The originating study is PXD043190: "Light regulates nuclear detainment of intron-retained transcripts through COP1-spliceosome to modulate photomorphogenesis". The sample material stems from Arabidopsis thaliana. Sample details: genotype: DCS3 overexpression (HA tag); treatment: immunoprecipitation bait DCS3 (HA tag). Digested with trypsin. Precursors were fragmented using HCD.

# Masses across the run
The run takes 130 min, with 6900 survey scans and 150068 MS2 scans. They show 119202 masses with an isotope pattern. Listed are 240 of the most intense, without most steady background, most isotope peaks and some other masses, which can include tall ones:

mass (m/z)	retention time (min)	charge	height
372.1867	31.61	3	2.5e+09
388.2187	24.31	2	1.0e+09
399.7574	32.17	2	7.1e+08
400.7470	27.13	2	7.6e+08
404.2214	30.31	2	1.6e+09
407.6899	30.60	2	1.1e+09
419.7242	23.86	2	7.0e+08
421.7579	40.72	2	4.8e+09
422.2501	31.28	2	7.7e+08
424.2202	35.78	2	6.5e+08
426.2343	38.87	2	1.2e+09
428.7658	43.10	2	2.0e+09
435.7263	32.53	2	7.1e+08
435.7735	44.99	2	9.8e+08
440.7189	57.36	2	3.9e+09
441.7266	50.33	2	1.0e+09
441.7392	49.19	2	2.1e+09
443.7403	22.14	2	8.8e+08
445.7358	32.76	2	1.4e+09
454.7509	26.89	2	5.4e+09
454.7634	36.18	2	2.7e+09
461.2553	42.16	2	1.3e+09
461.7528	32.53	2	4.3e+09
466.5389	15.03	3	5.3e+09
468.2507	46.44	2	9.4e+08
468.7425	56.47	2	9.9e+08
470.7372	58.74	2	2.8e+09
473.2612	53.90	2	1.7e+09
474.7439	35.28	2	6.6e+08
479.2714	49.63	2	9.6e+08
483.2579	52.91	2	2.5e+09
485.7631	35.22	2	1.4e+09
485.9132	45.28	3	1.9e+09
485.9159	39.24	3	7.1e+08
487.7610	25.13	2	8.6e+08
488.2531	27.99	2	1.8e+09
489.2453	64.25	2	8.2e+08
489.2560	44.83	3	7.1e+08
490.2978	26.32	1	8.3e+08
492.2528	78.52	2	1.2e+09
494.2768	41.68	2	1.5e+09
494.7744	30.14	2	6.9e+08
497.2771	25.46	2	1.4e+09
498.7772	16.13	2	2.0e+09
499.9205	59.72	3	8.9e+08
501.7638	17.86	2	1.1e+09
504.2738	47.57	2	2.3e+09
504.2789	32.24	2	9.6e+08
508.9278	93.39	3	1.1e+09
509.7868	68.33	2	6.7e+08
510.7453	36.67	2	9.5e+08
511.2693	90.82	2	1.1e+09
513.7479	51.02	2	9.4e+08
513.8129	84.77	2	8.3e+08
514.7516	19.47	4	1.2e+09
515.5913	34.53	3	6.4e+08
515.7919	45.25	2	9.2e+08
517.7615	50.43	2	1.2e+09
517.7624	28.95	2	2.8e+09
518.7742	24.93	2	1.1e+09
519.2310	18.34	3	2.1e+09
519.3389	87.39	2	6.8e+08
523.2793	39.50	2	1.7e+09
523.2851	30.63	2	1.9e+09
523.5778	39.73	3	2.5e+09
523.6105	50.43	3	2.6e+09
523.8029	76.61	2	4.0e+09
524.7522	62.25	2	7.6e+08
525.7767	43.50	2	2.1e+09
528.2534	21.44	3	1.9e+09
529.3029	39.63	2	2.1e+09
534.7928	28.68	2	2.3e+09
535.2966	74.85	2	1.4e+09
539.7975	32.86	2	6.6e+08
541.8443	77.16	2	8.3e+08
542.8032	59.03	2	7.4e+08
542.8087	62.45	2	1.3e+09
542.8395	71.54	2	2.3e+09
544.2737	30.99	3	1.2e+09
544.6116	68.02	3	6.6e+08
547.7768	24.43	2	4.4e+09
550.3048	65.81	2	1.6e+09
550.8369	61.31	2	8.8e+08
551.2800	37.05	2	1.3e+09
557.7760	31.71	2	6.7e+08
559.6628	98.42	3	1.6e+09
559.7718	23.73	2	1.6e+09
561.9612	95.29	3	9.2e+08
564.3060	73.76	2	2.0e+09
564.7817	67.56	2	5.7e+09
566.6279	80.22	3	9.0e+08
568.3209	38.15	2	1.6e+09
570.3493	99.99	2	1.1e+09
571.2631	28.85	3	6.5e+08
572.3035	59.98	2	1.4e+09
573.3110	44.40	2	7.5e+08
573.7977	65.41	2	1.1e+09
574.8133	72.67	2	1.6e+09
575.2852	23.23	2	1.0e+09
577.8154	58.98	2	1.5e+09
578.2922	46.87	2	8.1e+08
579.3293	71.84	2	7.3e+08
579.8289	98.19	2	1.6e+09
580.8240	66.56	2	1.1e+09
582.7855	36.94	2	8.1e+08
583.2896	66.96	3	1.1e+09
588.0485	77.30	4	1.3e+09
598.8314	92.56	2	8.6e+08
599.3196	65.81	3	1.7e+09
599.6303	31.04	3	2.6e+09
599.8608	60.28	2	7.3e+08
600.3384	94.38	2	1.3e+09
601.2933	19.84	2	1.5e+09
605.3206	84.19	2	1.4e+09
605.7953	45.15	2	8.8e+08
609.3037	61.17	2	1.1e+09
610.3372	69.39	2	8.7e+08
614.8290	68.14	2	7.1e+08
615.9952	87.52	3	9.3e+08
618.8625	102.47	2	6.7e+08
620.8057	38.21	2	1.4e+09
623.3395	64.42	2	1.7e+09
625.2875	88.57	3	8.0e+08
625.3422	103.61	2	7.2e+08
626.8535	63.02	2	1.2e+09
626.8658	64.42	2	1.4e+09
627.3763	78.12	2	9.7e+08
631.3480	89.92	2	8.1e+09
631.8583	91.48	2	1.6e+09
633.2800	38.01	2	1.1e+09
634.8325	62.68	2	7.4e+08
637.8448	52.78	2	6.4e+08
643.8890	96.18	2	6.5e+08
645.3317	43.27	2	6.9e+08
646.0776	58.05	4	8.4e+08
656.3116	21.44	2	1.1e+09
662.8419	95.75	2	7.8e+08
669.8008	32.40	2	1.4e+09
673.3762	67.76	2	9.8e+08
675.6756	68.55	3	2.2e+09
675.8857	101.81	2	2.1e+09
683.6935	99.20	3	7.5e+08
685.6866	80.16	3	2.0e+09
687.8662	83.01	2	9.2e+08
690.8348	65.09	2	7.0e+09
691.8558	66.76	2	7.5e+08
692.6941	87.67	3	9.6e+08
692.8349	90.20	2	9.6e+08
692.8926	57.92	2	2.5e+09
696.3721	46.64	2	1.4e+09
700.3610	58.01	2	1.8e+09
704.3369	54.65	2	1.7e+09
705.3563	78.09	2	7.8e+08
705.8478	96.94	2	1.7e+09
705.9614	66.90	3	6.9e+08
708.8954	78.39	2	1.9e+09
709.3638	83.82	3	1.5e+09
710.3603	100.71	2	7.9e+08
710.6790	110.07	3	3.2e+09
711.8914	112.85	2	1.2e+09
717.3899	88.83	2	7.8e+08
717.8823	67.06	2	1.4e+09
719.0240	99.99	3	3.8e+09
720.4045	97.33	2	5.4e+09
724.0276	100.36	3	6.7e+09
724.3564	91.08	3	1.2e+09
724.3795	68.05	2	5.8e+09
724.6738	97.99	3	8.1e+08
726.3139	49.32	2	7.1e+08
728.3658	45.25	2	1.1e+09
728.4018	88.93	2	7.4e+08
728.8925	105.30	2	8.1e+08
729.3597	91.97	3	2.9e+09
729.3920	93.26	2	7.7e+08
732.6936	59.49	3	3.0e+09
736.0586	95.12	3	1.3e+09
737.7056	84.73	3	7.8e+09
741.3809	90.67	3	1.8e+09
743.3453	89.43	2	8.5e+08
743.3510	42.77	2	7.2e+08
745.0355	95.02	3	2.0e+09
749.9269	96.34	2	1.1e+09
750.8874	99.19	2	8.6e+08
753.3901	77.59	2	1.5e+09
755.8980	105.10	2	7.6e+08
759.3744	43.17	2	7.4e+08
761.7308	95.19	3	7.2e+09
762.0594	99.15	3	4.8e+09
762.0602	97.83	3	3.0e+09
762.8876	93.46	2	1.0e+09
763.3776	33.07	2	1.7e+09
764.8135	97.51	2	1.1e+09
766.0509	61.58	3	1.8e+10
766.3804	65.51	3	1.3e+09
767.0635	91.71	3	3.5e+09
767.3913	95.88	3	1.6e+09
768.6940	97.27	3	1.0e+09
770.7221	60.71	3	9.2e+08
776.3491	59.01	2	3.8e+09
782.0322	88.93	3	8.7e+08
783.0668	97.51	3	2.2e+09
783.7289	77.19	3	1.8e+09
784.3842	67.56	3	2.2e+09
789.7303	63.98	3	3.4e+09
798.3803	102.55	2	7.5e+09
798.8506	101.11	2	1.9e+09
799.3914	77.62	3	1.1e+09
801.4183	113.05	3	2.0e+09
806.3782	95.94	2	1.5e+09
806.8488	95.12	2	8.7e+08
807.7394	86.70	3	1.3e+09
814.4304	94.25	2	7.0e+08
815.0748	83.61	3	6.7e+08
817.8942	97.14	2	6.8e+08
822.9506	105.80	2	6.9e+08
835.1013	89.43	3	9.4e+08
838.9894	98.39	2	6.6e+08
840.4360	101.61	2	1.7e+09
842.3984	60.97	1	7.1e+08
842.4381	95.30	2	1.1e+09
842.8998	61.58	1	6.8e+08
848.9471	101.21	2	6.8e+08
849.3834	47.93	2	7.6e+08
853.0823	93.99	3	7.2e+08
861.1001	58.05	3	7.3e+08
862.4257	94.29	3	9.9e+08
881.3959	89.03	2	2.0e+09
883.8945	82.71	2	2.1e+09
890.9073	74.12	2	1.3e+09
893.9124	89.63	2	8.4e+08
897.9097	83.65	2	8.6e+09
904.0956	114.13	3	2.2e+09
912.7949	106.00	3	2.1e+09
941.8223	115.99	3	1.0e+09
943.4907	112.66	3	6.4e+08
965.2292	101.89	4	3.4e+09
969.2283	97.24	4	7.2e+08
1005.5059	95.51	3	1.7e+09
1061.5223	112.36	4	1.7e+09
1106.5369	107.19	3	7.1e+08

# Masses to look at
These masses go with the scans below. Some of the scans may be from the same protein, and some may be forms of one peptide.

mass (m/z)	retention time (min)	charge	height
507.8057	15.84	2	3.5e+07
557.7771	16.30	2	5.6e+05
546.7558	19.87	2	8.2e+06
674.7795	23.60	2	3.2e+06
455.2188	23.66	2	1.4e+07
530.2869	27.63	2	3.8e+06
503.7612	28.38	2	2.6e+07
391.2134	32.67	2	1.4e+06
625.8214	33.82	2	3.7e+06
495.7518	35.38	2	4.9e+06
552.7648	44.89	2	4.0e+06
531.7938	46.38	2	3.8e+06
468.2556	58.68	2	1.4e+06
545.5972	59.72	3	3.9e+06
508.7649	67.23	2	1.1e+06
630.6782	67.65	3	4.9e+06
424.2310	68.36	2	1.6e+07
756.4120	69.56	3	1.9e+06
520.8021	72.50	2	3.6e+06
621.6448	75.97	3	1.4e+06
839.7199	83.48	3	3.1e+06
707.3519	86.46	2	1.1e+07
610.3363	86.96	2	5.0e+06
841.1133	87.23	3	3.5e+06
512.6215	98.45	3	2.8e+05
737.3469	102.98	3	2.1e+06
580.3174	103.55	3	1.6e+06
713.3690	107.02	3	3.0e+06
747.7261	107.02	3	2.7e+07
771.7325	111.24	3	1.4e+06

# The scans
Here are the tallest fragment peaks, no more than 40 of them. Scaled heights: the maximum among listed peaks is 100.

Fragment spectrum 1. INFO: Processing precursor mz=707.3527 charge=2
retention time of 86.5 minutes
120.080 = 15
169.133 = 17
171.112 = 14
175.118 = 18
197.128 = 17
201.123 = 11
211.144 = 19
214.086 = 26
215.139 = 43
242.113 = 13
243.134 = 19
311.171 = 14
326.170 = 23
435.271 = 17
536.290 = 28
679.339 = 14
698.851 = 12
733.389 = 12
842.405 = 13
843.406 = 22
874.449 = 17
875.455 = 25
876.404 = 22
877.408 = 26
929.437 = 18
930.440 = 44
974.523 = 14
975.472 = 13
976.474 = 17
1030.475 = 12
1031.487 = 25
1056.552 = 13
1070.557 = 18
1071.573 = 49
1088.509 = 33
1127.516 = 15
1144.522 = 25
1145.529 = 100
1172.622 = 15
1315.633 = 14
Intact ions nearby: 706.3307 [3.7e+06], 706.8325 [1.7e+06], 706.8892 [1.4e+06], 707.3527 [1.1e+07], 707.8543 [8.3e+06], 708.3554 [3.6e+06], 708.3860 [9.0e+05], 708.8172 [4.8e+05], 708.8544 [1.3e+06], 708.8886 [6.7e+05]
Match: VGLGGTSYEDFIR
Certainty: 99%
Protein: hypothetical protein (AT9943_LOCUS18455, A0A7G2FCP9)
Annotation: 1144.522 = y10; 929.437 = y7; 175.118 = y1; 435.271 = y3; 120.080 = imm F; 1127.516 = y10-NH3; 679.339 = y5; 842.405 = y6; 698.851 = precursor-NH3++; 1030.475 = y8

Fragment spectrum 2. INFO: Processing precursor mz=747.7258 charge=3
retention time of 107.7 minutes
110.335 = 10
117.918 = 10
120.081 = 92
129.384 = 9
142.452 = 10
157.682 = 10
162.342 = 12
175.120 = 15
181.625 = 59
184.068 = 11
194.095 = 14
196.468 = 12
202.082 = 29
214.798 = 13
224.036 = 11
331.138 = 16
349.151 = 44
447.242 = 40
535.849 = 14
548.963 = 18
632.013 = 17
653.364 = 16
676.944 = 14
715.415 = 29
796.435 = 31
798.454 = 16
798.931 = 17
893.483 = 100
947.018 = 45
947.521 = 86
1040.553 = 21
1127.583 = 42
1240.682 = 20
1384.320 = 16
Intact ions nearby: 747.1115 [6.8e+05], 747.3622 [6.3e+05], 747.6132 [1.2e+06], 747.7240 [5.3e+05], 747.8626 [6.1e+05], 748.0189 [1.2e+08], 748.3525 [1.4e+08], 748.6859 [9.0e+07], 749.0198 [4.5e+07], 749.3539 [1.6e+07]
Match: NSFPSLQNLLSFPPPKPSDR
Certainty: 90%
Protein: Nuclear pore complex protein NUP205 (NUP205, F4KBW6)
Annotation: 893.483 = y8; 120.081 = imm F; 947.521 = y17++ M+1; 947.018 = y17++; 349.151 = b3; 1127.583 = y10; 447.242 = y8++; 796.435 = y7; 202.082 = b2; 1040.553 = y9; 1240.682 = y11; 653.364 = internal-PSLQNL; 331.138 = b3-H2O; 175.120 = y1; 184.068 = b2-H2O

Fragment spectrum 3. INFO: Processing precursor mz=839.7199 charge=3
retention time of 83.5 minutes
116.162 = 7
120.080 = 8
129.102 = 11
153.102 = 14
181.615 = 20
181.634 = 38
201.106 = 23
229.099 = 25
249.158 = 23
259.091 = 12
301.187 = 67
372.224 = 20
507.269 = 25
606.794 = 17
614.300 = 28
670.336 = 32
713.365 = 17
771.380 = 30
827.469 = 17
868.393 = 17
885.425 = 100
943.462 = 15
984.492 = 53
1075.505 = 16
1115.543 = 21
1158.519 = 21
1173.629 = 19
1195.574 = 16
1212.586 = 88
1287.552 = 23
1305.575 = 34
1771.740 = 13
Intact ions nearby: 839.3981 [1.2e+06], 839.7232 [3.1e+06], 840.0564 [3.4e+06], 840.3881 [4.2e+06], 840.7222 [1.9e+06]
Match: IYEAHVGMSSTEPMVNTYANFR
Certainty: 90%
Protein: 1,4-alpha-glucan-branching enzyme 2-2, chloroplastic/amyloplastic (SBE2.2, Q9LZS3)
Annotation: 885.425 = y7; 1212.586 = y10; 984.492 = y8; 1305.575 = b12; 670.336 = y5; 771.380 = y6; 614.300 = b5; 507.269 = y4; 229.099 = internal-PM; 1287.552 = b12-H2O; 249.158 = a2; 201.106 = internal-PM-CO; 1158.519 = b11-H2O; 1115.543 = y9; 868.393 = y7-NH3; 606.794 = y10++; 713.365 = b6; 1195.574 = y10-NH3; 1075.505 = b10; 120.080 = imm F

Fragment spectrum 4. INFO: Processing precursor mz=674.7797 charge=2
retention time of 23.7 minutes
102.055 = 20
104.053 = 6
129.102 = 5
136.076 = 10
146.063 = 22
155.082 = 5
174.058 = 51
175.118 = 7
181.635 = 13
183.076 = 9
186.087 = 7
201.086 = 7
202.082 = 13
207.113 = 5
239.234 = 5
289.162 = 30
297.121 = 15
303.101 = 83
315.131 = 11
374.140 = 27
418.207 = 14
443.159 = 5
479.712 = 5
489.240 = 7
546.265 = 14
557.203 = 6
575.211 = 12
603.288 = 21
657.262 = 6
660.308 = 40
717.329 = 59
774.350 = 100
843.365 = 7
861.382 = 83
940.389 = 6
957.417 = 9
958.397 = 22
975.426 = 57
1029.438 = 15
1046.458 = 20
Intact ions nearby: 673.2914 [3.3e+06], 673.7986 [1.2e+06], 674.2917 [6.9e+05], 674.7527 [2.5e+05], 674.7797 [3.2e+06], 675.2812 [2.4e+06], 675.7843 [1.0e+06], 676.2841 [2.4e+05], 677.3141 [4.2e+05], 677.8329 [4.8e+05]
Match: (ac)-MEANSGGGGGAEGGR
Certainty: 99%
Protein: Transcription factor Pur-alpha 1 (PURA1, Q9SKZ1)
Annotation: 774.350 = y10; 303.101 = b2; 861.382 = y11; 717.329 = y9; 975.426 = y12; 174.058 = b1; 660.308 = y8; 289.162 = y3; 374.140 = b3; 146.063 = a1; 958.397 = y12-NH3; 603.288 = y7; 102.055 = imm E; 1046.458 = y13; 1029.438 = y13-NH3; 297.121 = internal-EAN-H2O; 546.265 = y6; 418.207 = y4; 202.082 = internal-NS; 575.211 = b5; 315.131 = internal-EAN; 183.076 = internal-EA-H2O; 957.417 = y12-H2O; 489.240 = y5; 843.365 = y11-H2O; 186.087 = internal-AN; 175.118 = y1; 201.086 = internal-EA; 104.053 = imm M; 557.203 = b5-H2O

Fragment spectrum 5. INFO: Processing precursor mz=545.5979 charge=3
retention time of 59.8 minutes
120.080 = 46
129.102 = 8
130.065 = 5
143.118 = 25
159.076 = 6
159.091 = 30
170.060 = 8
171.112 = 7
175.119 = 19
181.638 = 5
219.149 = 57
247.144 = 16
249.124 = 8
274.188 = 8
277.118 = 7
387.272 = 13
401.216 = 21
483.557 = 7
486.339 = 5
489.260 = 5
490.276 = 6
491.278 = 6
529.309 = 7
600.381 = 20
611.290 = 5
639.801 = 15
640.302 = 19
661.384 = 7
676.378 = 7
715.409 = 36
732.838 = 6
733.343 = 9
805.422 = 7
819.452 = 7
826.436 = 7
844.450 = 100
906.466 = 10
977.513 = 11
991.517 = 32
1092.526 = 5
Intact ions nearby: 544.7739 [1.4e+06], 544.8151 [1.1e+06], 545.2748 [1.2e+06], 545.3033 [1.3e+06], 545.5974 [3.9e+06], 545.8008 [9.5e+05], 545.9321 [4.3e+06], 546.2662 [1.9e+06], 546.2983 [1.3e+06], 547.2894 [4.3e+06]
Match: AVWGEDATEFKPER
Certainty: 99%
Protein: Uncharacterized protein (AN1_LOCUS20813, A0A654FX26)
Annotation: 120.080 = imm F; 159.091 = imm W; 143.118 = a2; 401.216 = y3; 640.302 = y11++ M+1; 175.119 = y1; 639.801 = y11++; 977.513 = y8; 906.466 = y7; 733.343 = y12++ M+1; 676.378 = y5; 171.112 = b2; 805.422 = y6; 529.309 = y4; 732.838 = y12++; 489.260 = y8++; 611.290 = y10++; 1092.526 = y9
Likely also present: VFEDNVLVR, charge 2, m/z 545.80; its peaks: 247.144 = b2; 274.188 = y2; 387.272 = y3; 486.339 = y4; 600.381 = y5; 715.409 = y6; 844.450 = y7; 991.517 = y8

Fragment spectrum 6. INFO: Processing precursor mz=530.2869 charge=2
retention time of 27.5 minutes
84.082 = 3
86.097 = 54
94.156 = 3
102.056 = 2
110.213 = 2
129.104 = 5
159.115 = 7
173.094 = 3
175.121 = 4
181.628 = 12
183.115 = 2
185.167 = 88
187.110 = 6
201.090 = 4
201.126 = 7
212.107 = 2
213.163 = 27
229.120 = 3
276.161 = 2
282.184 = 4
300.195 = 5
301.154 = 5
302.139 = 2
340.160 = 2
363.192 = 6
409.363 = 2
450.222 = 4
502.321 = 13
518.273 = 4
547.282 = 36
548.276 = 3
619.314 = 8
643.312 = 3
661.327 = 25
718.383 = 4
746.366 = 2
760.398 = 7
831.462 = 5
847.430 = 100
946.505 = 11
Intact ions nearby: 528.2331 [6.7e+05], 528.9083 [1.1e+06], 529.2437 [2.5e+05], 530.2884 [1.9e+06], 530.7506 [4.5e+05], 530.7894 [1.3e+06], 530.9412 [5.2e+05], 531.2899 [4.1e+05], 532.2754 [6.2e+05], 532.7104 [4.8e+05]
Match: LVSVNPSSEK
Certainty: 99%
Protein: Exocyst subunit Exo70 family protein (AT9943_LOCUS22623, A0A7G2FNS0)
Annotation: 847.430 = y8; 185.167 = a2; 86.097 = imm L/I; 547.282 = y5; 213.163 = b2; 661.327 = y6; 946.505 = y9; 159.115 = internal-VS-CO; 760.398 = y7; 187.110 = internal-VS; 363.192 = y3; 129.104 = y1-H2O; 300.195 = b3; 301.154 = internal-SVN; 282.184 = b3-H2O; 450.222 = y4; 643.312 = y6-H2O; 84.082 = imm K-NH3; 212.107 = internal-NP; 102.056 = imm E; 276.161 = y2

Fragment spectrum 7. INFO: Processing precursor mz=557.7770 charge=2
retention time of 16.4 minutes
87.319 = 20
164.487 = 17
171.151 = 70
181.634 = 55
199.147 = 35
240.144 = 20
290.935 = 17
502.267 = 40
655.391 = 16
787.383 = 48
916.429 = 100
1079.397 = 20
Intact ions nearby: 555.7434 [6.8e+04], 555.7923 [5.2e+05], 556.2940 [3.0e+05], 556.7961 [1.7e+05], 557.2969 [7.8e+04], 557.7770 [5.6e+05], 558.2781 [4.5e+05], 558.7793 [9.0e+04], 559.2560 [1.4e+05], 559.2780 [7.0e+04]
Match: VVENGNPTER
Certainty: 55%
Other contenders: other [45%]
Protein: Nuclear pore complex protein NUP205 (NUP205, F4KBW6), if the peptide is right
Annotation: 916.429 = y8; 171.151 = a2; 787.383 = y7; 502.267 = y4; 199.147 = b2

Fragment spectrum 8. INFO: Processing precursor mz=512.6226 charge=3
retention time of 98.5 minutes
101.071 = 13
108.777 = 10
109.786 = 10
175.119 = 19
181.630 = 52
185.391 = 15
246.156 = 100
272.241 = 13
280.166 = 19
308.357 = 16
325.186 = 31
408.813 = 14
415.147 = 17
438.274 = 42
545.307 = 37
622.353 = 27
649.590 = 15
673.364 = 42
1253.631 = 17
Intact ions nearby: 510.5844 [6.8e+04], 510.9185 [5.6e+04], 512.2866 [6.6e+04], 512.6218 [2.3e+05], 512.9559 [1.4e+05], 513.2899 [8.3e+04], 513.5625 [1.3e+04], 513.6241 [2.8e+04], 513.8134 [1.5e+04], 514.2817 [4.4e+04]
Match: NPLLPSIQQLADAR
Certainty: 99%
Protein: Histone deacetylase 14, chloroplastic (HDA14, Q941D6)
Annotation: 246.156 = y2; 438.274 = b4; 673.364 = y6; 545.307 = y5; 325.186 = b3; 622.353 = b6; 175.119 = y1; 101.071 = imm Q

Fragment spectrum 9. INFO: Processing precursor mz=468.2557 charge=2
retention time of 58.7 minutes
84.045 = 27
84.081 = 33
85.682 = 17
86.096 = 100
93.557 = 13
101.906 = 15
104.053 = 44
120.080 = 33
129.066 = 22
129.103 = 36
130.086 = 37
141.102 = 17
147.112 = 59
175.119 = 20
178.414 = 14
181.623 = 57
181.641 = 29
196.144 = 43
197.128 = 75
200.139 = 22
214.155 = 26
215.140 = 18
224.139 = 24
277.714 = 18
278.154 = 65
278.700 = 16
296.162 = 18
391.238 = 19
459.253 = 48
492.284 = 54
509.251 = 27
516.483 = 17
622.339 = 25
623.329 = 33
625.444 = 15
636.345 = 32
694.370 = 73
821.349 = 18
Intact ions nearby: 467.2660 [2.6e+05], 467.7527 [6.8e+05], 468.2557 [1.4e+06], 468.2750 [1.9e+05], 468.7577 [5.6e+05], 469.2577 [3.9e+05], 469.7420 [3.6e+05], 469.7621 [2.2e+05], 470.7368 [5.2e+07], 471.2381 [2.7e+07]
Match: QLAMTLMK
Certainty: 99%
Protein: Uncharacterized protein (AN1_LOCUS20813, A0A654FX26)
Annotation: 86.096 = imm L/I; 197.128 = internal-TL-H2O; 694.370 = y6; 278.154 = y2; 147.112 = y1; 492.284 = y4; 459.253 = precursor-H2O++; 104.053 = imm M; 130.086 = y1-NH3; 129.103 = y1-H2O; 84.081 = imm K-NH3; 623.329 = y5; 84.045 = imm Q-NH3; 214.155 = a2; 224.139 = b2-H2O; 391.238 = y3; 215.140 = internal-TL; 296.162 = b3-NH3

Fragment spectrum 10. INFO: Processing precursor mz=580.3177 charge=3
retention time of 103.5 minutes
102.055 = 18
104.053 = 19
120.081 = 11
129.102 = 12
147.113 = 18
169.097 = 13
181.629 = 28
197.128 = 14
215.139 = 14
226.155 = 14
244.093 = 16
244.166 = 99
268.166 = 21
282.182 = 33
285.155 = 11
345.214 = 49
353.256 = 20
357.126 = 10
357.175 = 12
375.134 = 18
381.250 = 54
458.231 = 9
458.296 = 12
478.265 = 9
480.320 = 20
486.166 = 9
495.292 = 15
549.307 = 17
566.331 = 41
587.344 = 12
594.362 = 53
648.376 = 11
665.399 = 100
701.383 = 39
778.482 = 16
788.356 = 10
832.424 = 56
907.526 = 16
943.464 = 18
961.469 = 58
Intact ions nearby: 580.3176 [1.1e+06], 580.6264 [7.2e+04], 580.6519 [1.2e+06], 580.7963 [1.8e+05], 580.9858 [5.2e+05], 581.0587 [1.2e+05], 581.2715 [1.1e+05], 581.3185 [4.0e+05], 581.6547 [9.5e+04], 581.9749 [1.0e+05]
Match: VPAIVNALEMNELTPK
Certainty: 98%
Protein: Histone deacetylase 14, chloroplastic (HDA14, Q941D6)
Annotation: 665.399 = b7; 244.166 = y2; 961.469 = y8; 832.424 = y7; 381.250 = b4; 594.362 = b6; 345.214 = y3; 566.331 = internal-PAIVNA; 701.383 = y6; 282.182 = internal-PAI; 268.166 = b3; 480.320 = b5; 353.256 = a4; 104.053 = imm M; 147.113 = y1; 102.055 = imm E; 943.464 = y8-H2O; 375.134 = internal-EMN; 907.526 = b9; 244.093 = internal-NE; 778.482 = b8; 495.292 = internal-PAIVN; 197.128 = b2; 226.155 = y2-H2O; 215.139 = internal-LT; 169.097 = internal-PA; 458.296 = y4; 129.102 = y1-H2O; 587.344 = y5; 357.175 = internal-NEL; 648.376 = b7-NH3; 285.155 = internal-VNA; 357.126 = internal-EMN-H2O

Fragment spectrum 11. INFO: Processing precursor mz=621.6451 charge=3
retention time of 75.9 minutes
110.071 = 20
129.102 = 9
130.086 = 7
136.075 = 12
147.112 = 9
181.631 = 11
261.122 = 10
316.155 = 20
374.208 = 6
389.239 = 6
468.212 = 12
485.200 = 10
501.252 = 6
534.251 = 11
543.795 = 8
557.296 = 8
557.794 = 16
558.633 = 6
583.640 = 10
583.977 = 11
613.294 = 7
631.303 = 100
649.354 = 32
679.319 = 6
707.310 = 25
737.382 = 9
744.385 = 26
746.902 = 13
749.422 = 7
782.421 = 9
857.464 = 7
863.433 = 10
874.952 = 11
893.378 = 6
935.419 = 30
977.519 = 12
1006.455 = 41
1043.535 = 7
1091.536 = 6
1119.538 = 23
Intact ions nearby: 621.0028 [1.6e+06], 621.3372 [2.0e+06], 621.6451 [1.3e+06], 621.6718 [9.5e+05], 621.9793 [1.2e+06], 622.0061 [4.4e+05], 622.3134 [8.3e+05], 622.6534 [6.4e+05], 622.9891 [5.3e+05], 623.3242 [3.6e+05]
Match: GRDGGTYIDAILPGGSADK
Certainty: 90%
Protein: Protein MET1, chloroplastic (MET1, Q94BS2)
Annotation: 631.303 = y7; 1006.455 = b10; 935.419 = b9; 744.385 = y8; 707.310 = b7; 1119.538 = b11; 316.155 = y7++; 136.075 = imm Y; 468.212 = b9++; 534.251 = y6; 485.200 = internal-PGGSAD; 129.102 = y1-H2O; 147.112 = y1; 1043.535 = y11; 130.086 = y1-NH3; 857.464 = y9; 613.294 = y7-H2O

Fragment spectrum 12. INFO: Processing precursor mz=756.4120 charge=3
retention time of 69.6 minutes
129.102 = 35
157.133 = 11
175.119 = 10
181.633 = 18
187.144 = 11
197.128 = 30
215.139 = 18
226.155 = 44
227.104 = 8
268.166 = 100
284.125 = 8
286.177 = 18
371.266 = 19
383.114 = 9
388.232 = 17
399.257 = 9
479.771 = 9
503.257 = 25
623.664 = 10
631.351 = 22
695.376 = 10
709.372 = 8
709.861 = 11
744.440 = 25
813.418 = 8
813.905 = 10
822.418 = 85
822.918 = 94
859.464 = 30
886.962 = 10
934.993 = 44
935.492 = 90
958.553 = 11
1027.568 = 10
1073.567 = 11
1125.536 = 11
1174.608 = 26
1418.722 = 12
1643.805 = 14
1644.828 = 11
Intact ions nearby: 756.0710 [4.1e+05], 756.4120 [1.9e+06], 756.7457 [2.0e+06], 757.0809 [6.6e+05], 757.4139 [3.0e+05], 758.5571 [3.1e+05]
Match: LTAIPKPEGSVTDVDLKDVNR
Certainty: 99%
Protein: Probable desiccation-related protein LEA14 (LEA14, O03983)
Annotation: 268.166 = b3-H2O; 822.918 = y15++ M+1; 935.492 = y17++ M+1; 822.418 = y15++; 934.993 = y17++; 226.155 = internal-PK; 197.128 = b2-H2O; 859.464 = y7; 1174.608 = y10; 503.257 = y4; 744.440 = y6; 631.351 = y5; 371.266 = a4; 215.139 = b2; 286.177 = b3; 388.232 = y3; 187.144 = a2; 1073.567 = y9; 813.905 = y15-NH3++; 175.119 = y1; 399.257 = b4; 479.771 = y8++; 813.418 = y15-H2O++; 284.125 = internal-PEG; 227.104 = internal-PE; 709.372 = y13++

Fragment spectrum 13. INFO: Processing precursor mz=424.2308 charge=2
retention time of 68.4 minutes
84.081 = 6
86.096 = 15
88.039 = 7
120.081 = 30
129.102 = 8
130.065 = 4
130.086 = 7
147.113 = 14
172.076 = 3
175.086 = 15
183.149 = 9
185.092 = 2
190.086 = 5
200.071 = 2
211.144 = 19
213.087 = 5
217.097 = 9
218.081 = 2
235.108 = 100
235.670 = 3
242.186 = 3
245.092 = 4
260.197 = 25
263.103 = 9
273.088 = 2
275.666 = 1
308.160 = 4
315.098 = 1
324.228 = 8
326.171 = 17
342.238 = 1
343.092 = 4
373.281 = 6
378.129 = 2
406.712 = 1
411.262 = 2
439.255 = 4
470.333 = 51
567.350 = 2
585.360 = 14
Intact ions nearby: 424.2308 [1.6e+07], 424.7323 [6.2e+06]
Match: DFDPLLK
Certainty: 99%
Protein: Protein MET1, chloroplastic (MET1, Q94BS2)
Annotation: 235.108 = a2; 470.333 = y4; 120.081 = imm F; 260.197 = y2; 211.144 = internal-PL; 326.171 = internal-DPL; 86.096 = imm L/I; 147.113 = y1; 585.360 = y5; 183.149 = internal-PL-CO; 263.103 = b2; 129.102 = y1-H2O; 324.228 = internal-PLL; 88.039 = a1; 130.086 = y1-NH3; 373.281 = y3; 84.081 = imm K-NH3; 213.087 = internal-DP; 439.255 = internal-DPLL; 245.092 = b2-H2O; 242.186 = y2-H2O; 235.670 = y4++; 185.092 = internal-DP-CO; 567.350 = y5-H2O; 378.129 = b3

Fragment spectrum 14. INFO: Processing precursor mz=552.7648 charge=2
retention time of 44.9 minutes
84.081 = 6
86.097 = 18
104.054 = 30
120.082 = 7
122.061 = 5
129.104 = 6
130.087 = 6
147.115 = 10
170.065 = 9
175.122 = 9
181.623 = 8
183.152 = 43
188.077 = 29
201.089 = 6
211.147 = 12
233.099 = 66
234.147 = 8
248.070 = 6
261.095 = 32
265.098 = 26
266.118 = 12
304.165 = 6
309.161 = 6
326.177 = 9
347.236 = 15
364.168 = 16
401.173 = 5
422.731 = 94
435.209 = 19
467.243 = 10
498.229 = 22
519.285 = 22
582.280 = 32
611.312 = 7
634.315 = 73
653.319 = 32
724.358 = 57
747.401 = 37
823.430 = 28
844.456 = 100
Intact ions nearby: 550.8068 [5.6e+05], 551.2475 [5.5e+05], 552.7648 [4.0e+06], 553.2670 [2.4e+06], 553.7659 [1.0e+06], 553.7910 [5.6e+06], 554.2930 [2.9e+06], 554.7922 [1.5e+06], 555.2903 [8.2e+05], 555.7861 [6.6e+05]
Match: MEPIDGDLSK
Certainty: 99%
Protein: Villin-2 (VLN2, O81644)
Annotation: 844.456 = y8; 422.731 = y8++; 634.315 = y6; 233.099 = a2; 183.152 = internal-PI-CO; 747.401 = y7; 261.095 = b2; 104.054 = imm M; 498.229 = internal-PIDGD; 519.285 = y5; 86.097 = imm L/I; 347.236 = y3; 211.147 = internal-PI; 147.115 = y1; 326.177 = internal-PID; 234.147 = y2; 611.312 = internal-PIDGDL; 130.087 = y1-NH3; 84.081 = imm K-NH3; 129.104 = y1-H2O; 401.173 = internal-IDGD

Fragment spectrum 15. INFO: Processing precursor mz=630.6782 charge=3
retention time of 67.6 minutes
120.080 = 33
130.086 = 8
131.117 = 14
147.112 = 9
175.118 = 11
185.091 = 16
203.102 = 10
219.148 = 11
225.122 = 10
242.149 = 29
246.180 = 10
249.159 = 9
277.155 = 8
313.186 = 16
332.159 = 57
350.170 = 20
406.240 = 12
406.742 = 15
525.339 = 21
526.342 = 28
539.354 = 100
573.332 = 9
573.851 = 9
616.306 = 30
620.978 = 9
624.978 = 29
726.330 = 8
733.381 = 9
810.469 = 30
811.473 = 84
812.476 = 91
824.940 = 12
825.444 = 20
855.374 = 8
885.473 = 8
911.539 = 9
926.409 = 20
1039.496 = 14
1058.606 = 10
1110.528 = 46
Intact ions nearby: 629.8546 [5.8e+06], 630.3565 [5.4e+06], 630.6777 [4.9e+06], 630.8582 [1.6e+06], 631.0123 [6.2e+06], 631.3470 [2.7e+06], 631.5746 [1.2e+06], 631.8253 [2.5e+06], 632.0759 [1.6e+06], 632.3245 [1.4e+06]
Match: IQALAEGRPWNDPPVVK
Certainty: 90%
Protein: Probable ADP-ribosylation factor GTPase-activating protein AGD6 (AGD6, Q9M354)
Annotation: 539.354 = y5; 242.149 = b2; 825.444 = y15++ M+1; 313.186 = b3; 824.940 = y15++; 225.122 = b2-NH3; 246.180 = y2; 147.112 = y1; 130.086 = y1-NH3

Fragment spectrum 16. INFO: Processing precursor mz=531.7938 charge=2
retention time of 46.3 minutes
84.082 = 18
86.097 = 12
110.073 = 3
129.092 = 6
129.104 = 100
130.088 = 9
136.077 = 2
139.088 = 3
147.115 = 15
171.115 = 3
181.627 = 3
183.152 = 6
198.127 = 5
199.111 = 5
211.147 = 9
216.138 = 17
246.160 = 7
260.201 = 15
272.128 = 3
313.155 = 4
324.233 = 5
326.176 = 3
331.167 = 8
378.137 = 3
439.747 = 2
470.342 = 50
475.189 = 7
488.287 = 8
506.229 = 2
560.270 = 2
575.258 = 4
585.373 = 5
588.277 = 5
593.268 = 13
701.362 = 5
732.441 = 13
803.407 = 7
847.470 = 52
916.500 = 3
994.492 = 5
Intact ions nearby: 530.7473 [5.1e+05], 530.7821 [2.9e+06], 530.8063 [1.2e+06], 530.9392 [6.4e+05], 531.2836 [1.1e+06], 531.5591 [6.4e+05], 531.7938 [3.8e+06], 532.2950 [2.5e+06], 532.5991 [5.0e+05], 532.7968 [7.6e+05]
Compared with scan 13, this peptide measures about 215.13 Da heavier. Recurring here: scan 13's y1, y2, y4 and y5. Moved by the same mass: scan 13's b3 to 593.268 (b5 here).
Match: SKDFDPLLK
Certainty: 99%
Protein: Protein MET1, chloroplastic (MET1, Q94BS2)
Annotation: 129.104 = y1-H2O; 847.470 = y7; 470.342 = y4; 84.082 = imm K-NH3; 216.138 = b2; 260.201 = y2; 147.115 = y1; 593.268 = b5; 732.441 = y6; 86.097 = imm L/I; 130.088 = y1-NH3; 211.147 = internal-PL; 331.167 = b3; 488.287 = y8++; 475.189 = internal-DFDP; 803.407 = b7; 183.152 = internal-PL-CO; 585.373 = y5; 324.233 = internal-PLL; 198.127 = b2-H2O; 199.111 = b2-NH3; 575.258 = b5-H2O; 313.155 = b3-H2O; 378.137 = internal-DFD; 916.500 = b8; 326.176 = internal-DPL

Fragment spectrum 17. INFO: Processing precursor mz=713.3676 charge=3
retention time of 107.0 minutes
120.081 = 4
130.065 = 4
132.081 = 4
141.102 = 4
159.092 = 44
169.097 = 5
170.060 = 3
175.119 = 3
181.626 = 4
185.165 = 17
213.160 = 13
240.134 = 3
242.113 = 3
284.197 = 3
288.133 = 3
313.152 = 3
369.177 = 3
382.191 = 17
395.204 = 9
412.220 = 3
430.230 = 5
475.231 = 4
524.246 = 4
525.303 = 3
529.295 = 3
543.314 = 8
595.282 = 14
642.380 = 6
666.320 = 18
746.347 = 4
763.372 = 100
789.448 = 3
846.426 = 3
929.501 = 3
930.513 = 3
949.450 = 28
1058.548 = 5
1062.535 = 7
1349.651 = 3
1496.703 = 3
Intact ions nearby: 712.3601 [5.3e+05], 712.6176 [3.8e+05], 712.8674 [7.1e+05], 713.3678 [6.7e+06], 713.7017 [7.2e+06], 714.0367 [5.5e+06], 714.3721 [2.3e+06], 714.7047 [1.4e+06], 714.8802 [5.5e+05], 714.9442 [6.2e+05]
Match: VIATSAVFGTEIWPAAEYGR
Certainty: 99%
Protein: Protein MET1, chloroplastic (MET1, Q94BS2)
Annotation: 763.372 = y7; 159.092 = imm W; 949.450 = y8; 666.320 = y6; 382.191 = y7++; 185.165 = a2; 595.282 = y5; 213.160 = b2; 395.204 = y3; 543.314 = b6; 1062.535 = y9; 642.380 = b7; 169.097 = internal-PA; 1058.548 = b11-H2O; 120.081 = imm F; 746.347 = y7-NH3; 141.102 = internal-PA-CO; 524.246 = y4; 475.231 = y8++; 525.303 = b6-H2O; 789.448 = b8; 1496.703 = y13; 1349.651 = y12; 240.134 = internal-PAA; 175.119 = y1; 284.197 = b3; 930.513 = b10-H2O M+1; 369.177 = internal-PAAE; 929.501 = b10-H2O

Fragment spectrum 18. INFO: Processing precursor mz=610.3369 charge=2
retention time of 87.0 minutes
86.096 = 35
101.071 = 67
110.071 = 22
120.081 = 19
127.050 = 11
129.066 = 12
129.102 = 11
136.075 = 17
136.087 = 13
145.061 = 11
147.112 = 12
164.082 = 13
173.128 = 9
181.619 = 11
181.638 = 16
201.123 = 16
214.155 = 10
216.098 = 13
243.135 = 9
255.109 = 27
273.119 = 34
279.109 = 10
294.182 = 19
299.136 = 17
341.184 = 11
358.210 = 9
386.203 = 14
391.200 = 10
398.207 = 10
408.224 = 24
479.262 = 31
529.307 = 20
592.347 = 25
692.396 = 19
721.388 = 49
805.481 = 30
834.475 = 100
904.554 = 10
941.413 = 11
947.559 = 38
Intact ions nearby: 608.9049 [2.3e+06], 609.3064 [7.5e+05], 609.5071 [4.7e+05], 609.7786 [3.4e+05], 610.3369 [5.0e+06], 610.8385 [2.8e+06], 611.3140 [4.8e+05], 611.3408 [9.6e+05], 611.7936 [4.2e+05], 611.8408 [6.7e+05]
Match: GSQILELANFK
Certainty: 99%
Protein: Histone deacetylase 14, chloroplastic (HDA14, Q941D6)
Annotation: 834.475 = y7; 101.071 = imm Q; 721.388 = y6; 947.559 = y8; 86.096 = imm L/I; 273.119 = b3; 479.262 = y4; 255.109 = b3-H2O; 592.347 = y5; 408.224 = y3; 529.307 = y9-H2O++; 120.081 = imm F; 294.182 = y2; 386.203 = b4; 216.098 = internal-SQ; 147.112 = y1; 145.061 = b2; 127.050 = b2-H2O; 129.102 = y1-H2O; 391.200 = y3-NH3; 358.210 = a4; 243.135 = internal-LE

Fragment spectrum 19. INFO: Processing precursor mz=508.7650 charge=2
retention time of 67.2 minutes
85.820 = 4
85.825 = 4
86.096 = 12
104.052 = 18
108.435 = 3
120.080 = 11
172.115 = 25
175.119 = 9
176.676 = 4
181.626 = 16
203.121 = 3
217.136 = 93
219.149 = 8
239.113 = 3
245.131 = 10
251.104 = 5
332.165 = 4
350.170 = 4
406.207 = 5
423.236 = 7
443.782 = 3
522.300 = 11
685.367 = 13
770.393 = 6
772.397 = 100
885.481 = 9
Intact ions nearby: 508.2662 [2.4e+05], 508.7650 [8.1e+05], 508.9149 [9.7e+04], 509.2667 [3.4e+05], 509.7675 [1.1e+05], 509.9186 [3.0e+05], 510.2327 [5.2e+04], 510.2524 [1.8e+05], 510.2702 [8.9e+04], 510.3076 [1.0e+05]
Match: MISYVTFR
Certainty: 99%
Protein: At2g27260/F12K2.16 (At2g27260, Q9XIN3)
Annotation: 772.397 = y6; 217.136 = a2; 104.052 = imm M; 685.367 = y5; 86.096 = imm L/I; 522.300 = y4; 120.080 = imm F; 245.131 = b2; 175.119 = y1; 885.481 = y7; 423.236 = y3; 251.104 = internal-SY; 406.207 = y3-NH3; 332.165 = b3; 350.170 = internal-SYV

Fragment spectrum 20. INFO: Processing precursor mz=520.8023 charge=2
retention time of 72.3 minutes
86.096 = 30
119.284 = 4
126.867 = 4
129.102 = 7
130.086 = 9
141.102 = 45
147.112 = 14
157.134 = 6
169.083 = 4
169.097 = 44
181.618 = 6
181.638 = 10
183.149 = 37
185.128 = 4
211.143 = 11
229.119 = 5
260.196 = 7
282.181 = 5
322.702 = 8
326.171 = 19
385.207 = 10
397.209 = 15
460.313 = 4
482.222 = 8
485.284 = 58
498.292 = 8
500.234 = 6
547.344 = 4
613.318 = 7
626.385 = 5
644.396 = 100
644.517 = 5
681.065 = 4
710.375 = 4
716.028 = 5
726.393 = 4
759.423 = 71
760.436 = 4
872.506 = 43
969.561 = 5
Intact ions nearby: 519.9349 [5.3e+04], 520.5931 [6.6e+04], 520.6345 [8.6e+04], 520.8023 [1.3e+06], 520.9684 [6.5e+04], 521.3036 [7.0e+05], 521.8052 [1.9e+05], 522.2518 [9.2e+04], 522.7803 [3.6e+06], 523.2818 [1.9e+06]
Match: APIDPSSLIK
Certainty: 99%
Protein: Ribonuclease J (RNJ, Q84W56)
Annotation: 644.396 = y6; 759.423 = y7; 485.284 = y9++; 141.102 = a2; 169.097 = b2; 872.506 = y8; 183.149 = internal-PI-CO; 86.096 = imm L/I; 326.171 = internal-PID; 397.209 = b4; 147.112 = y1; 211.143 = internal-PI; 385.207 = internal-PSSL; 130.086 = y1-NH3; 322.702 = y6++; 498.292 = internal-PSSLI; 260.196 = y2; 129.102 = y1-H2O; 282.181 = b3; 229.119 = internal-ID; 626.385 = y6-H2O; 969.561 = y9; 460.313 = y4; 547.344 = y5

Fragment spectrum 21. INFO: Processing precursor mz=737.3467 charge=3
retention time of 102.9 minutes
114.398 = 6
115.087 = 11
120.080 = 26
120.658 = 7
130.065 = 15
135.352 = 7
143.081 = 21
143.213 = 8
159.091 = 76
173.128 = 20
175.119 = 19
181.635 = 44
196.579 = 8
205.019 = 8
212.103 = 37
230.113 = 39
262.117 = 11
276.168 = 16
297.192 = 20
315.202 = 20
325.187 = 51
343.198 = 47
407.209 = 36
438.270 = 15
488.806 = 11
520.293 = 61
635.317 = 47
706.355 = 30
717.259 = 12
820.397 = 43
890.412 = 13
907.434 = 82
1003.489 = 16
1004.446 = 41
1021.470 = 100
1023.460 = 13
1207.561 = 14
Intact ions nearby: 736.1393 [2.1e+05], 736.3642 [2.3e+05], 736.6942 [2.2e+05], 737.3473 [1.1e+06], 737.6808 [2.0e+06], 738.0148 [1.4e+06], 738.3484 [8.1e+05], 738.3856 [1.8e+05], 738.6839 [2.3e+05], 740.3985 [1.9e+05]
Match: AASLIGDFNNWNSNADIMTR
Certainty: 99%
Protein: 1,4-alpha-glucan-branching enzyme 2-2, chloroplastic/amyloplastic (SBE2.2, Q9LZS3)
Annotation: 1021.470 = y9; 907.434 = y8; 159.091 = imm W; 520.293 = y4; 325.187 = b4-H2O; 635.317 = y5; 343.198 = b4; 820.397 = y7; 1004.446 = y9-NH3; 230.113 = b3; 212.103 = b3-H2O; 407.209 = y3; 706.355 = y6; 120.080 = imm F; 143.081 = b2; 315.202 = a4; 175.119 = y1; 276.168 = y2; 1003.489 = b10; 438.270 = b5-H2O; 1207.561 = y10; 890.412 = y8-NH3; 115.087 = a2; 262.117 = internal-FN

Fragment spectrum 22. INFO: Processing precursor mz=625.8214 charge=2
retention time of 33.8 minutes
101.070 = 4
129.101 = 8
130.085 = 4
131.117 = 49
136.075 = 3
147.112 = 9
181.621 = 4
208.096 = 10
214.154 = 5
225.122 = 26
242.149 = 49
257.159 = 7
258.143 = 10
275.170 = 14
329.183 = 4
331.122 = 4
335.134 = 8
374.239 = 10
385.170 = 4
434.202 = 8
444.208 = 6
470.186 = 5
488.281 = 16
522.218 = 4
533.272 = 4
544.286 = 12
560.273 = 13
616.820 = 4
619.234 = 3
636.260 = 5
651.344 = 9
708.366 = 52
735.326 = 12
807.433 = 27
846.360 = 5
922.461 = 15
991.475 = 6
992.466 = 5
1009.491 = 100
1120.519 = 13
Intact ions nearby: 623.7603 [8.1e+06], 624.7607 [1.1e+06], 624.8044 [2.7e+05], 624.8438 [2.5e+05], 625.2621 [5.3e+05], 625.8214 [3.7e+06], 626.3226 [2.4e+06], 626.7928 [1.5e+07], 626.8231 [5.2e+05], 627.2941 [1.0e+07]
Match: LQSDVGYNVQK
Certainty: 99%
Protein: Nuclear pore complex protein NUP205 (NUP205, F4KBW6)
Annotation: 1009.491 = y9; 708.366 = y6; 242.149 = b2; 807.433 = y7; 225.122 = b2-NH3; 488.281 = y4; 922.461 = y8; 275.170 = y2; 560.273 = y10-H2O++; 1120.519 = y10-NH3; 258.143 = y2-NH3; 374.239 = y3; 147.112 = y1; 651.344 = y5; 434.202 = internal-VGYN; 335.134 = internal-GYN; 129.101 = y1-H2O; 257.159 = y2-H2O; 444.208 = b4; 991.475 = y9-H2O; 992.466 = y9-NH3; 214.154 = a2; 130.085 = y1-NH3; 616.820 = precursor-H2O++; 329.183 = b3; 331.122 = internal-QSD; 101.070 = imm Q; 136.075 = imm Y

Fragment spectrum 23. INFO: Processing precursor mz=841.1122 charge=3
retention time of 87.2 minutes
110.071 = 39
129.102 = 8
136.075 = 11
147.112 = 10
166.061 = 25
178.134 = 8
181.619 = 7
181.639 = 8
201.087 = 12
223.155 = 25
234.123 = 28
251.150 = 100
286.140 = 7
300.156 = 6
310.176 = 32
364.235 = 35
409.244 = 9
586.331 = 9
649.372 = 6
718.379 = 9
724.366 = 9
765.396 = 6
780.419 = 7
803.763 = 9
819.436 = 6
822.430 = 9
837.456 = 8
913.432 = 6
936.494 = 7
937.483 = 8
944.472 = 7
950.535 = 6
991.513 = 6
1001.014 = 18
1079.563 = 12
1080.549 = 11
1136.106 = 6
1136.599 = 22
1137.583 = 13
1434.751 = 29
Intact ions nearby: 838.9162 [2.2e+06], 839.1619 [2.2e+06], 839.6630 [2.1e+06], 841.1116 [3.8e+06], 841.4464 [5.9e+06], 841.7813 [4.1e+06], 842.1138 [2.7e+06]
Match: LHLGEVVTTHPTVGSNVEELVYK
Certainty: 99%
Protein: ADP-ribosylation factor-like protein 5 (AN1_LOCUS13750, A0A5S9XEW8)
Annotation: 251.150 = b2; 110.071 = imm H; 364.235 = b3; 310.176 = y2; 1434.751 = y13; 223.155 = a2; 1137.583 = y10; 1079.563 = y20++; 136.075 = imm Y; 1080.549 = y9; 147.112 = y1; 409.244 = y3; 129.102 = y1-H2O; 286.140 = internal-GEV; 780.419 = y6; 1136.106 = y21++; 950.535 = b9; 649.372 = b6; 991.513 = b19-H2O++; 300.156 = internal-LGE

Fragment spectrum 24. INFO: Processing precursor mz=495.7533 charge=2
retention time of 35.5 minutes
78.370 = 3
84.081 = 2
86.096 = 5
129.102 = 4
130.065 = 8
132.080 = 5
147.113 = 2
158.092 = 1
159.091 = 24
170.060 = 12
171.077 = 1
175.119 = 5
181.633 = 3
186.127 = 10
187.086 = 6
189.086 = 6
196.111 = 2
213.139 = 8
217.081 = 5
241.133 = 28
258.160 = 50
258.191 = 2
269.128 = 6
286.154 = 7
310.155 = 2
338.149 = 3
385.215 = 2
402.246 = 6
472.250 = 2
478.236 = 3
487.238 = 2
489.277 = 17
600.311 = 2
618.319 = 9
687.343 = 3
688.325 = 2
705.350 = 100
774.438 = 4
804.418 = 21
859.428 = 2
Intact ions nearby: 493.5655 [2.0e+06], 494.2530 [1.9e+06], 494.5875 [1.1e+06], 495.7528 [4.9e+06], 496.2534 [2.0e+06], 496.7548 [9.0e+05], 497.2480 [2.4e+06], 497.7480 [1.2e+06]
Match: WVSESGGLR
Certainty: 99%
Protein: Uncharacterized protein (AN1_LOCUS20813, A0A654FX26)
Annotation: 705.350 = y7; 258.160 = a2; 159.091 = imm W; 804.418 = y8; 489.277 = y5; 618.319 = y6; 286.154 = b2; 189.086 = internal-SE-CO; 402.246 = y4; 86.096 = imm L/I; 175.119 = y1; 217.081 = internal-SE; 687.343 = y7-H2O; 600.311 = y6-H2O; 688.325 = y7-NH3; 487.238 = precursor-NH3++; 472.250 = y5-NH3; 385.215 = y4-NH3; 158.092 = y1-NH3

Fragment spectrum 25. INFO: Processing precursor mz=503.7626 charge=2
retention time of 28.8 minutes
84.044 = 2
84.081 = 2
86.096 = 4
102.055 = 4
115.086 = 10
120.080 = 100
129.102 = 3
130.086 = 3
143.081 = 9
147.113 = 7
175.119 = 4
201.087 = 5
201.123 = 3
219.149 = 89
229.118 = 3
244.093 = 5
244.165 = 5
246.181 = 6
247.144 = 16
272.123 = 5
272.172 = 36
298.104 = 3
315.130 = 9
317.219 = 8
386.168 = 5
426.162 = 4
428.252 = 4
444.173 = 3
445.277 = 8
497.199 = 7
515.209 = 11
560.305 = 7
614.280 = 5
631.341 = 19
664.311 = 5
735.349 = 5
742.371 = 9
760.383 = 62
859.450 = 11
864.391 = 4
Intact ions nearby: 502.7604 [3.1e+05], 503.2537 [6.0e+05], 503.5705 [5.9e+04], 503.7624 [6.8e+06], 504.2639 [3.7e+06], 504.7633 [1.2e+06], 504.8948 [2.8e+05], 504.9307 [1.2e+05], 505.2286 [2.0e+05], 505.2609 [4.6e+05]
Match: FVEADQAVK
Certainty: 99%
Protein: Vacuolar protein sorting-associated protein 52 A (VPS52, Q94KD3)
Annotation: 120.080 = imm F; 219.149 = a2; 760.383 = y7; 631.341 = y6; 247.144 = b2; 859.450 = y8; 315.130 = internal-ADQ; 742.371 = y7-H2O; 445.277 = y4; 317.219 = y3; 147.113 = y1; 560.305 = y5; 246.181 = y2; 386.168 = internal-ADQA; 244.093 = internal-DQ; 201.087 = internal-EA; 102.055 = imm E; 428.252 = y4-NH3; 129.102 = y1-H2O; 444.173 = internal-EADQ; 229.118 = internal-VE; 130.086 = y1-NH3; 201.123 = internal-VE-CO; 84.081 = imm K-NH3; 84.044 = imm E-H2O

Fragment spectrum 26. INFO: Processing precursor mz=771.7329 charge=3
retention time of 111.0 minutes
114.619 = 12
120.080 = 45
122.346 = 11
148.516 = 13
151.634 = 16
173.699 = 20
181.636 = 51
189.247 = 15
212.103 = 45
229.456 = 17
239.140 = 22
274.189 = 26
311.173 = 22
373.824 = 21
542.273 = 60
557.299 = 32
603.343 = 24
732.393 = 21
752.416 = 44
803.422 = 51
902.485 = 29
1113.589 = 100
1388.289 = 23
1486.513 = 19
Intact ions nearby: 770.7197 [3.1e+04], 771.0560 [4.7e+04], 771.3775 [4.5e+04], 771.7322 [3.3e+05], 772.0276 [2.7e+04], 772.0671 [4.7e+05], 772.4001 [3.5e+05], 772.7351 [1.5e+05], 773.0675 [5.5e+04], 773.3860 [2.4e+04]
Match: LHSGFPLVDSFPNVAELSEVR
Certainty: 90%
Protein: Nuclear pore complex protein NUP205 (NUP205, F4KBW6)
Annotation: 1113.589 = y10; 542.273 = b5; 803.422 = y7; 120.080 = imm F; 212.103 = internal-PN; 752.416 = b7; 557.299 = y10++; 902.485 = y8; 274.189 = y2; 603.343 = y5; 311.173 = internal-PNV; 732.393 = y6

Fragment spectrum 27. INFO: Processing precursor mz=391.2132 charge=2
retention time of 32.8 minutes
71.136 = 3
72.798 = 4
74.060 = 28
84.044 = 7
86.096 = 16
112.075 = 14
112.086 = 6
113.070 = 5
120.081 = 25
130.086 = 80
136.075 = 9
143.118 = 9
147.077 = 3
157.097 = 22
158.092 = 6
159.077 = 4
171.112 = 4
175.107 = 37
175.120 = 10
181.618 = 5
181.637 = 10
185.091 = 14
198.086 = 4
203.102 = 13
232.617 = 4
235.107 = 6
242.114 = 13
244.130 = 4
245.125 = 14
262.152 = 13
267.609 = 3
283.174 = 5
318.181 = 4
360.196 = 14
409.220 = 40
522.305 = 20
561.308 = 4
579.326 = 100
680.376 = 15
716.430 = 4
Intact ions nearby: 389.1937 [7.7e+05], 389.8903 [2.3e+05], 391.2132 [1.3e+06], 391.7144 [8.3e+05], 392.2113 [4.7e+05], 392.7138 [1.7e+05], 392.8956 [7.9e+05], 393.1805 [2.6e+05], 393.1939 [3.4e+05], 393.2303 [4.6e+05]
Match: TTGLFSR
Certainty: 99%
Protein: Vacuolar protein sorting-associated protein 52 A (VPS52, Q94KD3)
Annotation: 579.326 = y5; 409.220 = y3; 175.107 = a2; 74.060 = a1; 120.081 = imm F; 522.305 = y4; 86.096 = imm L/I; 680.376 = y6; 245.125 = y2-NH3; 185.091 = b2-H2O; 203.102 = b2; 242.114 = b3-H2O; 262.152 = y2; 175.120 = y1; 143.118 = internal-GL-CO; 235.107 = internal-FS; 158.092 = y1-NH3; 112.086 = imm R-NH3; 171.112 = internal-GL; 318.181 = internal-GLF; 159.077 = internal-TG

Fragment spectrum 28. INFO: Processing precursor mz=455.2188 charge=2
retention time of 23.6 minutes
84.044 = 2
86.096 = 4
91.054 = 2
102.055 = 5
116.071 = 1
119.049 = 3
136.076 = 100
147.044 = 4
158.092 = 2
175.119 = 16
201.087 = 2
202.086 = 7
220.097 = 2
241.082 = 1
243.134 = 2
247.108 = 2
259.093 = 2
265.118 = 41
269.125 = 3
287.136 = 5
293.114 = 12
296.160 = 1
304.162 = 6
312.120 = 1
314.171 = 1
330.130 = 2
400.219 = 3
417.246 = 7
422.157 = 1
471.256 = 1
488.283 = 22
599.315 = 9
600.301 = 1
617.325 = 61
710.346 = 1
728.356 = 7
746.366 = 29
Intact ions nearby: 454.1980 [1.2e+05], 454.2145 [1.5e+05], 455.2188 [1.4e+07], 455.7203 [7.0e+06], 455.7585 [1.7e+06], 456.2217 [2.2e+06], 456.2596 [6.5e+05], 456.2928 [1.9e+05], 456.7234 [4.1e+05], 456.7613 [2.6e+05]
Match: YEEALER
Certainty: 99%
Protein: Protein MET1, chloroplastic (MET1, Q94BS2)
Annotation: 136.076 = imm Y; 617.325 = y5; 265.118 = a2; 746.366 = y6; 488.283 = y4; 175.119 = y1; 293.114 = b2; 599.315 = y5-H2O; 417.246 = y3; 728.356 = y6-H2O; 304.162 = y2; 102.055 = imm E; 287.136 = y2-NH3; 86.096 = imm L/I; 400.219 = y3-NH3; 201.087 = internal-EA; 243.134 = internal-LE; 84.044 = imm E-H2O; 158.092 = y1-NH3; 330.130 = internal-EEA; 259.093 = internal-EE; 600.301 = y5-NH3; 422.157 = b3; 314.171 = internal-EAL; 471.256 = y4-NH3; 241.082 = internal-EE-H2O; 312.120 = internal-EEA-H2O; 296.160 = internal-EAL-H2O

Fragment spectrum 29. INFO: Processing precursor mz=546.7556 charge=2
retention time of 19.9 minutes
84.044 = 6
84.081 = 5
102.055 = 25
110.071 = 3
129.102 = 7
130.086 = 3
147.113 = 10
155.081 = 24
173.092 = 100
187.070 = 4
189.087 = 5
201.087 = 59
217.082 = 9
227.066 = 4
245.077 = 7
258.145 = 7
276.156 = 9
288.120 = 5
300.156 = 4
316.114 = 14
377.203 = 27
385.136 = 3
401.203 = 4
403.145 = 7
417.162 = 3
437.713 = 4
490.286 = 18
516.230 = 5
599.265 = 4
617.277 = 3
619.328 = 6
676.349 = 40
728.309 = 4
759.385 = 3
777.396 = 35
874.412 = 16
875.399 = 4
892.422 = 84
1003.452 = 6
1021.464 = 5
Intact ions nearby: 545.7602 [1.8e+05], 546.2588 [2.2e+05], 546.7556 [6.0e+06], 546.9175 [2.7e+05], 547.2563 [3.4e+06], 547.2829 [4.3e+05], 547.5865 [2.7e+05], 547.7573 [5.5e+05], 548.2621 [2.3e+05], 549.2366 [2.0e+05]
Match: AEDTGELTEK
Certainty: 99%
Protein: Protein MET1, chloroplastic (MET1, Q94BS2)
Annotation: 173.092 = a2; 892.422 = y8; 201.087 = b2; 676.349 = y6; 777.396 = y7; 377.203 = y3; 102.055 = imm E; 490.286 = y4; 874.412 = y8-H2O; 316.114 = b3; 147.113 = y1; 217.082 = internal-DT; 276.156 = y2; 258.145 = y2-H2O; 245.077 = internal-ED; 403.145 = internal-EDTG; 129.102 = y1-H2O; 619.328 = y5; 84.044 = imm E-H2O; 1003.452 = y9-H2O; 1021.464 = y9; 189.087 = internal-DT-CO; 84.081 = imm K-NH3; 288.120 = a3; 437.713 = y8-H2O++; 401.203 = internal-TGEL; 300.156 = internal-GEL; 875.399 = y8-NH3; 187.070 = internal-GE; 227.066 = internal-ED-H2O; 130.086 = y1-NH3; 417.162 = b4; 759.385 = y7-H2O

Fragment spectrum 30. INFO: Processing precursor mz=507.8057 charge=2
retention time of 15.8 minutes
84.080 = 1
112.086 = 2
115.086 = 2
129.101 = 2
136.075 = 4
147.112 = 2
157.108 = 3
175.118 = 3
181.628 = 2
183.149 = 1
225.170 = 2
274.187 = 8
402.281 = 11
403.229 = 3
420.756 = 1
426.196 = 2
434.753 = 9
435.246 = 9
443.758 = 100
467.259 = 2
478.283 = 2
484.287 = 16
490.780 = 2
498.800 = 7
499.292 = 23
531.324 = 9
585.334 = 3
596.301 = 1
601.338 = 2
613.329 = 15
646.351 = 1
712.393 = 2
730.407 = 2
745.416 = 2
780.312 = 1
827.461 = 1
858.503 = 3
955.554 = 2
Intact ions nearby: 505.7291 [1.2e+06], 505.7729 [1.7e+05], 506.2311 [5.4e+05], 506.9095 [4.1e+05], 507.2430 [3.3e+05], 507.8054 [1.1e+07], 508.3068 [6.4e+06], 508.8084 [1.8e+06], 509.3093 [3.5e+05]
Match: not identified

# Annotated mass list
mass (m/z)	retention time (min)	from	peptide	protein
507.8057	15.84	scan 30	not assigned	-
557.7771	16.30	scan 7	VVENGNPTER (uncertain)	NUP205, if the peptide is right
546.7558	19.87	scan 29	AEDTGELTEK	MET1
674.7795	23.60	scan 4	(ac)-MEANSGGGGGAEGGR	PURA1
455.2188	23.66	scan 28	YEEALER	MET1
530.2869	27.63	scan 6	LVSVNPSSEK	Exocyst subunit Exo70 family protein (A0A7G2FNS0)
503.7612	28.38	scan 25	FVEADQAVK	VPS52
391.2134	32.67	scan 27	TTGLFSR	VPS52
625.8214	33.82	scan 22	LQSDVGYNVQK	NUP205
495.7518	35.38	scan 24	WVSESGGLR	Uncharacterized protein (A0A654FX26)
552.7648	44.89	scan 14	MEPIDGDLSK	VLN2
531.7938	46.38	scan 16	SKDFDPLLK	MET1
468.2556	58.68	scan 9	QLAMTLMK	Uncharacterized protein (A0A654FX26)
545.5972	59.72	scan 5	AVWGEDATEFKPER	Uncharacterized protein (A0A654FX26)
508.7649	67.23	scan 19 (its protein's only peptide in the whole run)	MISYVTFR	At2g27260/F12K2.16 (Q9XIN3) (rests on one peptide)
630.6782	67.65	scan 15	IQALAEGRPWNDPPVVK	AGD6
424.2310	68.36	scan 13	DFDPLLK	MET1
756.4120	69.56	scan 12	LTAIPKPEGSVTDVDLKDVNR	LEA14
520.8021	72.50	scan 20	APIDPSSLIK	RNJ
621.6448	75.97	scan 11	GRDGGTYIDAILPGGSADK	MET1
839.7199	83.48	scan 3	IYEAHVGMSSTEPMVNTYANFR	SBE2.2
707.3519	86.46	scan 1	VGLGGTSYEDFIR	hypothetical protein (A0A7G2FCP9)
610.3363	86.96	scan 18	GSQILELANFK	HDA14
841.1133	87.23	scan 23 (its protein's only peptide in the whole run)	LHLGEVVTTHPTVGSNVEELVYK	ADP-ribosylation factor-like protein 5 (A0A5S9XEW8) (rests on one peptide)
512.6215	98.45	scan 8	NPLLPSIQQLADAR	HDA14
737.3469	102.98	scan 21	AASLIGDFNNWNSNADIMTR	SBE2.2
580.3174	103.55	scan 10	VPAIVNALEMNELTPK	HDA14
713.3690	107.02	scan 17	VIATSAVFGTEIWPAAEYGR	MET1
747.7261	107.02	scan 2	NSFPSLQNLLSFPPPKPSDR	NUP205
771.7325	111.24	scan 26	LHSGFPLVDSFPNVAELSEVR	NUP205

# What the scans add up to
- Scans 2, 22 and 26: 3 peptides of Nuclear pore complex protein NUP205 (NUP205, F4KBW6). These scans cover residues 35-54, 1157-1177 and 1507-1517 of its 1838 residues. Scan 7 may belong here too.
- Scans 3 and 21: 2 peptides of 1,4-alpha-glucan-branching enzyme 2-2, chloroplastic/amyloplastic (SBE2.2, Q9LZS3). These scans cover residues 190-209 and 293-314 of its 805 residues.
- Scans 5, 9 and 24: 3 peptides of Uncharacterized protein (AN1_LOCUS20813, A0A654FX26). These scans cover residues 414-436 and 457-464 of its 508 residues.
- Scans 8, 10 and 18: 3 peptides of Histone deacetylase 14, chloroplastic (HDA14, Q941D6). These scans cover residues 51-64, 87-102 and 105-115 of its 423 residues.
- Scans 11, 13, 16, 17, 28 and 29: 6 peptides of Protein MET1, chloroplastic (MET1, Q94BS2). These scans cover residues 104-122, 132-151, 174-183, 233-239 and 303-311 of its 335 residues.
- Scans 25 and 27: 2 peptides of Vacuolar protein sorting-associated protein 52 A (VPS52, Q94KD3). These scans cover residues 199-207 and 320-326 of its 707 residues.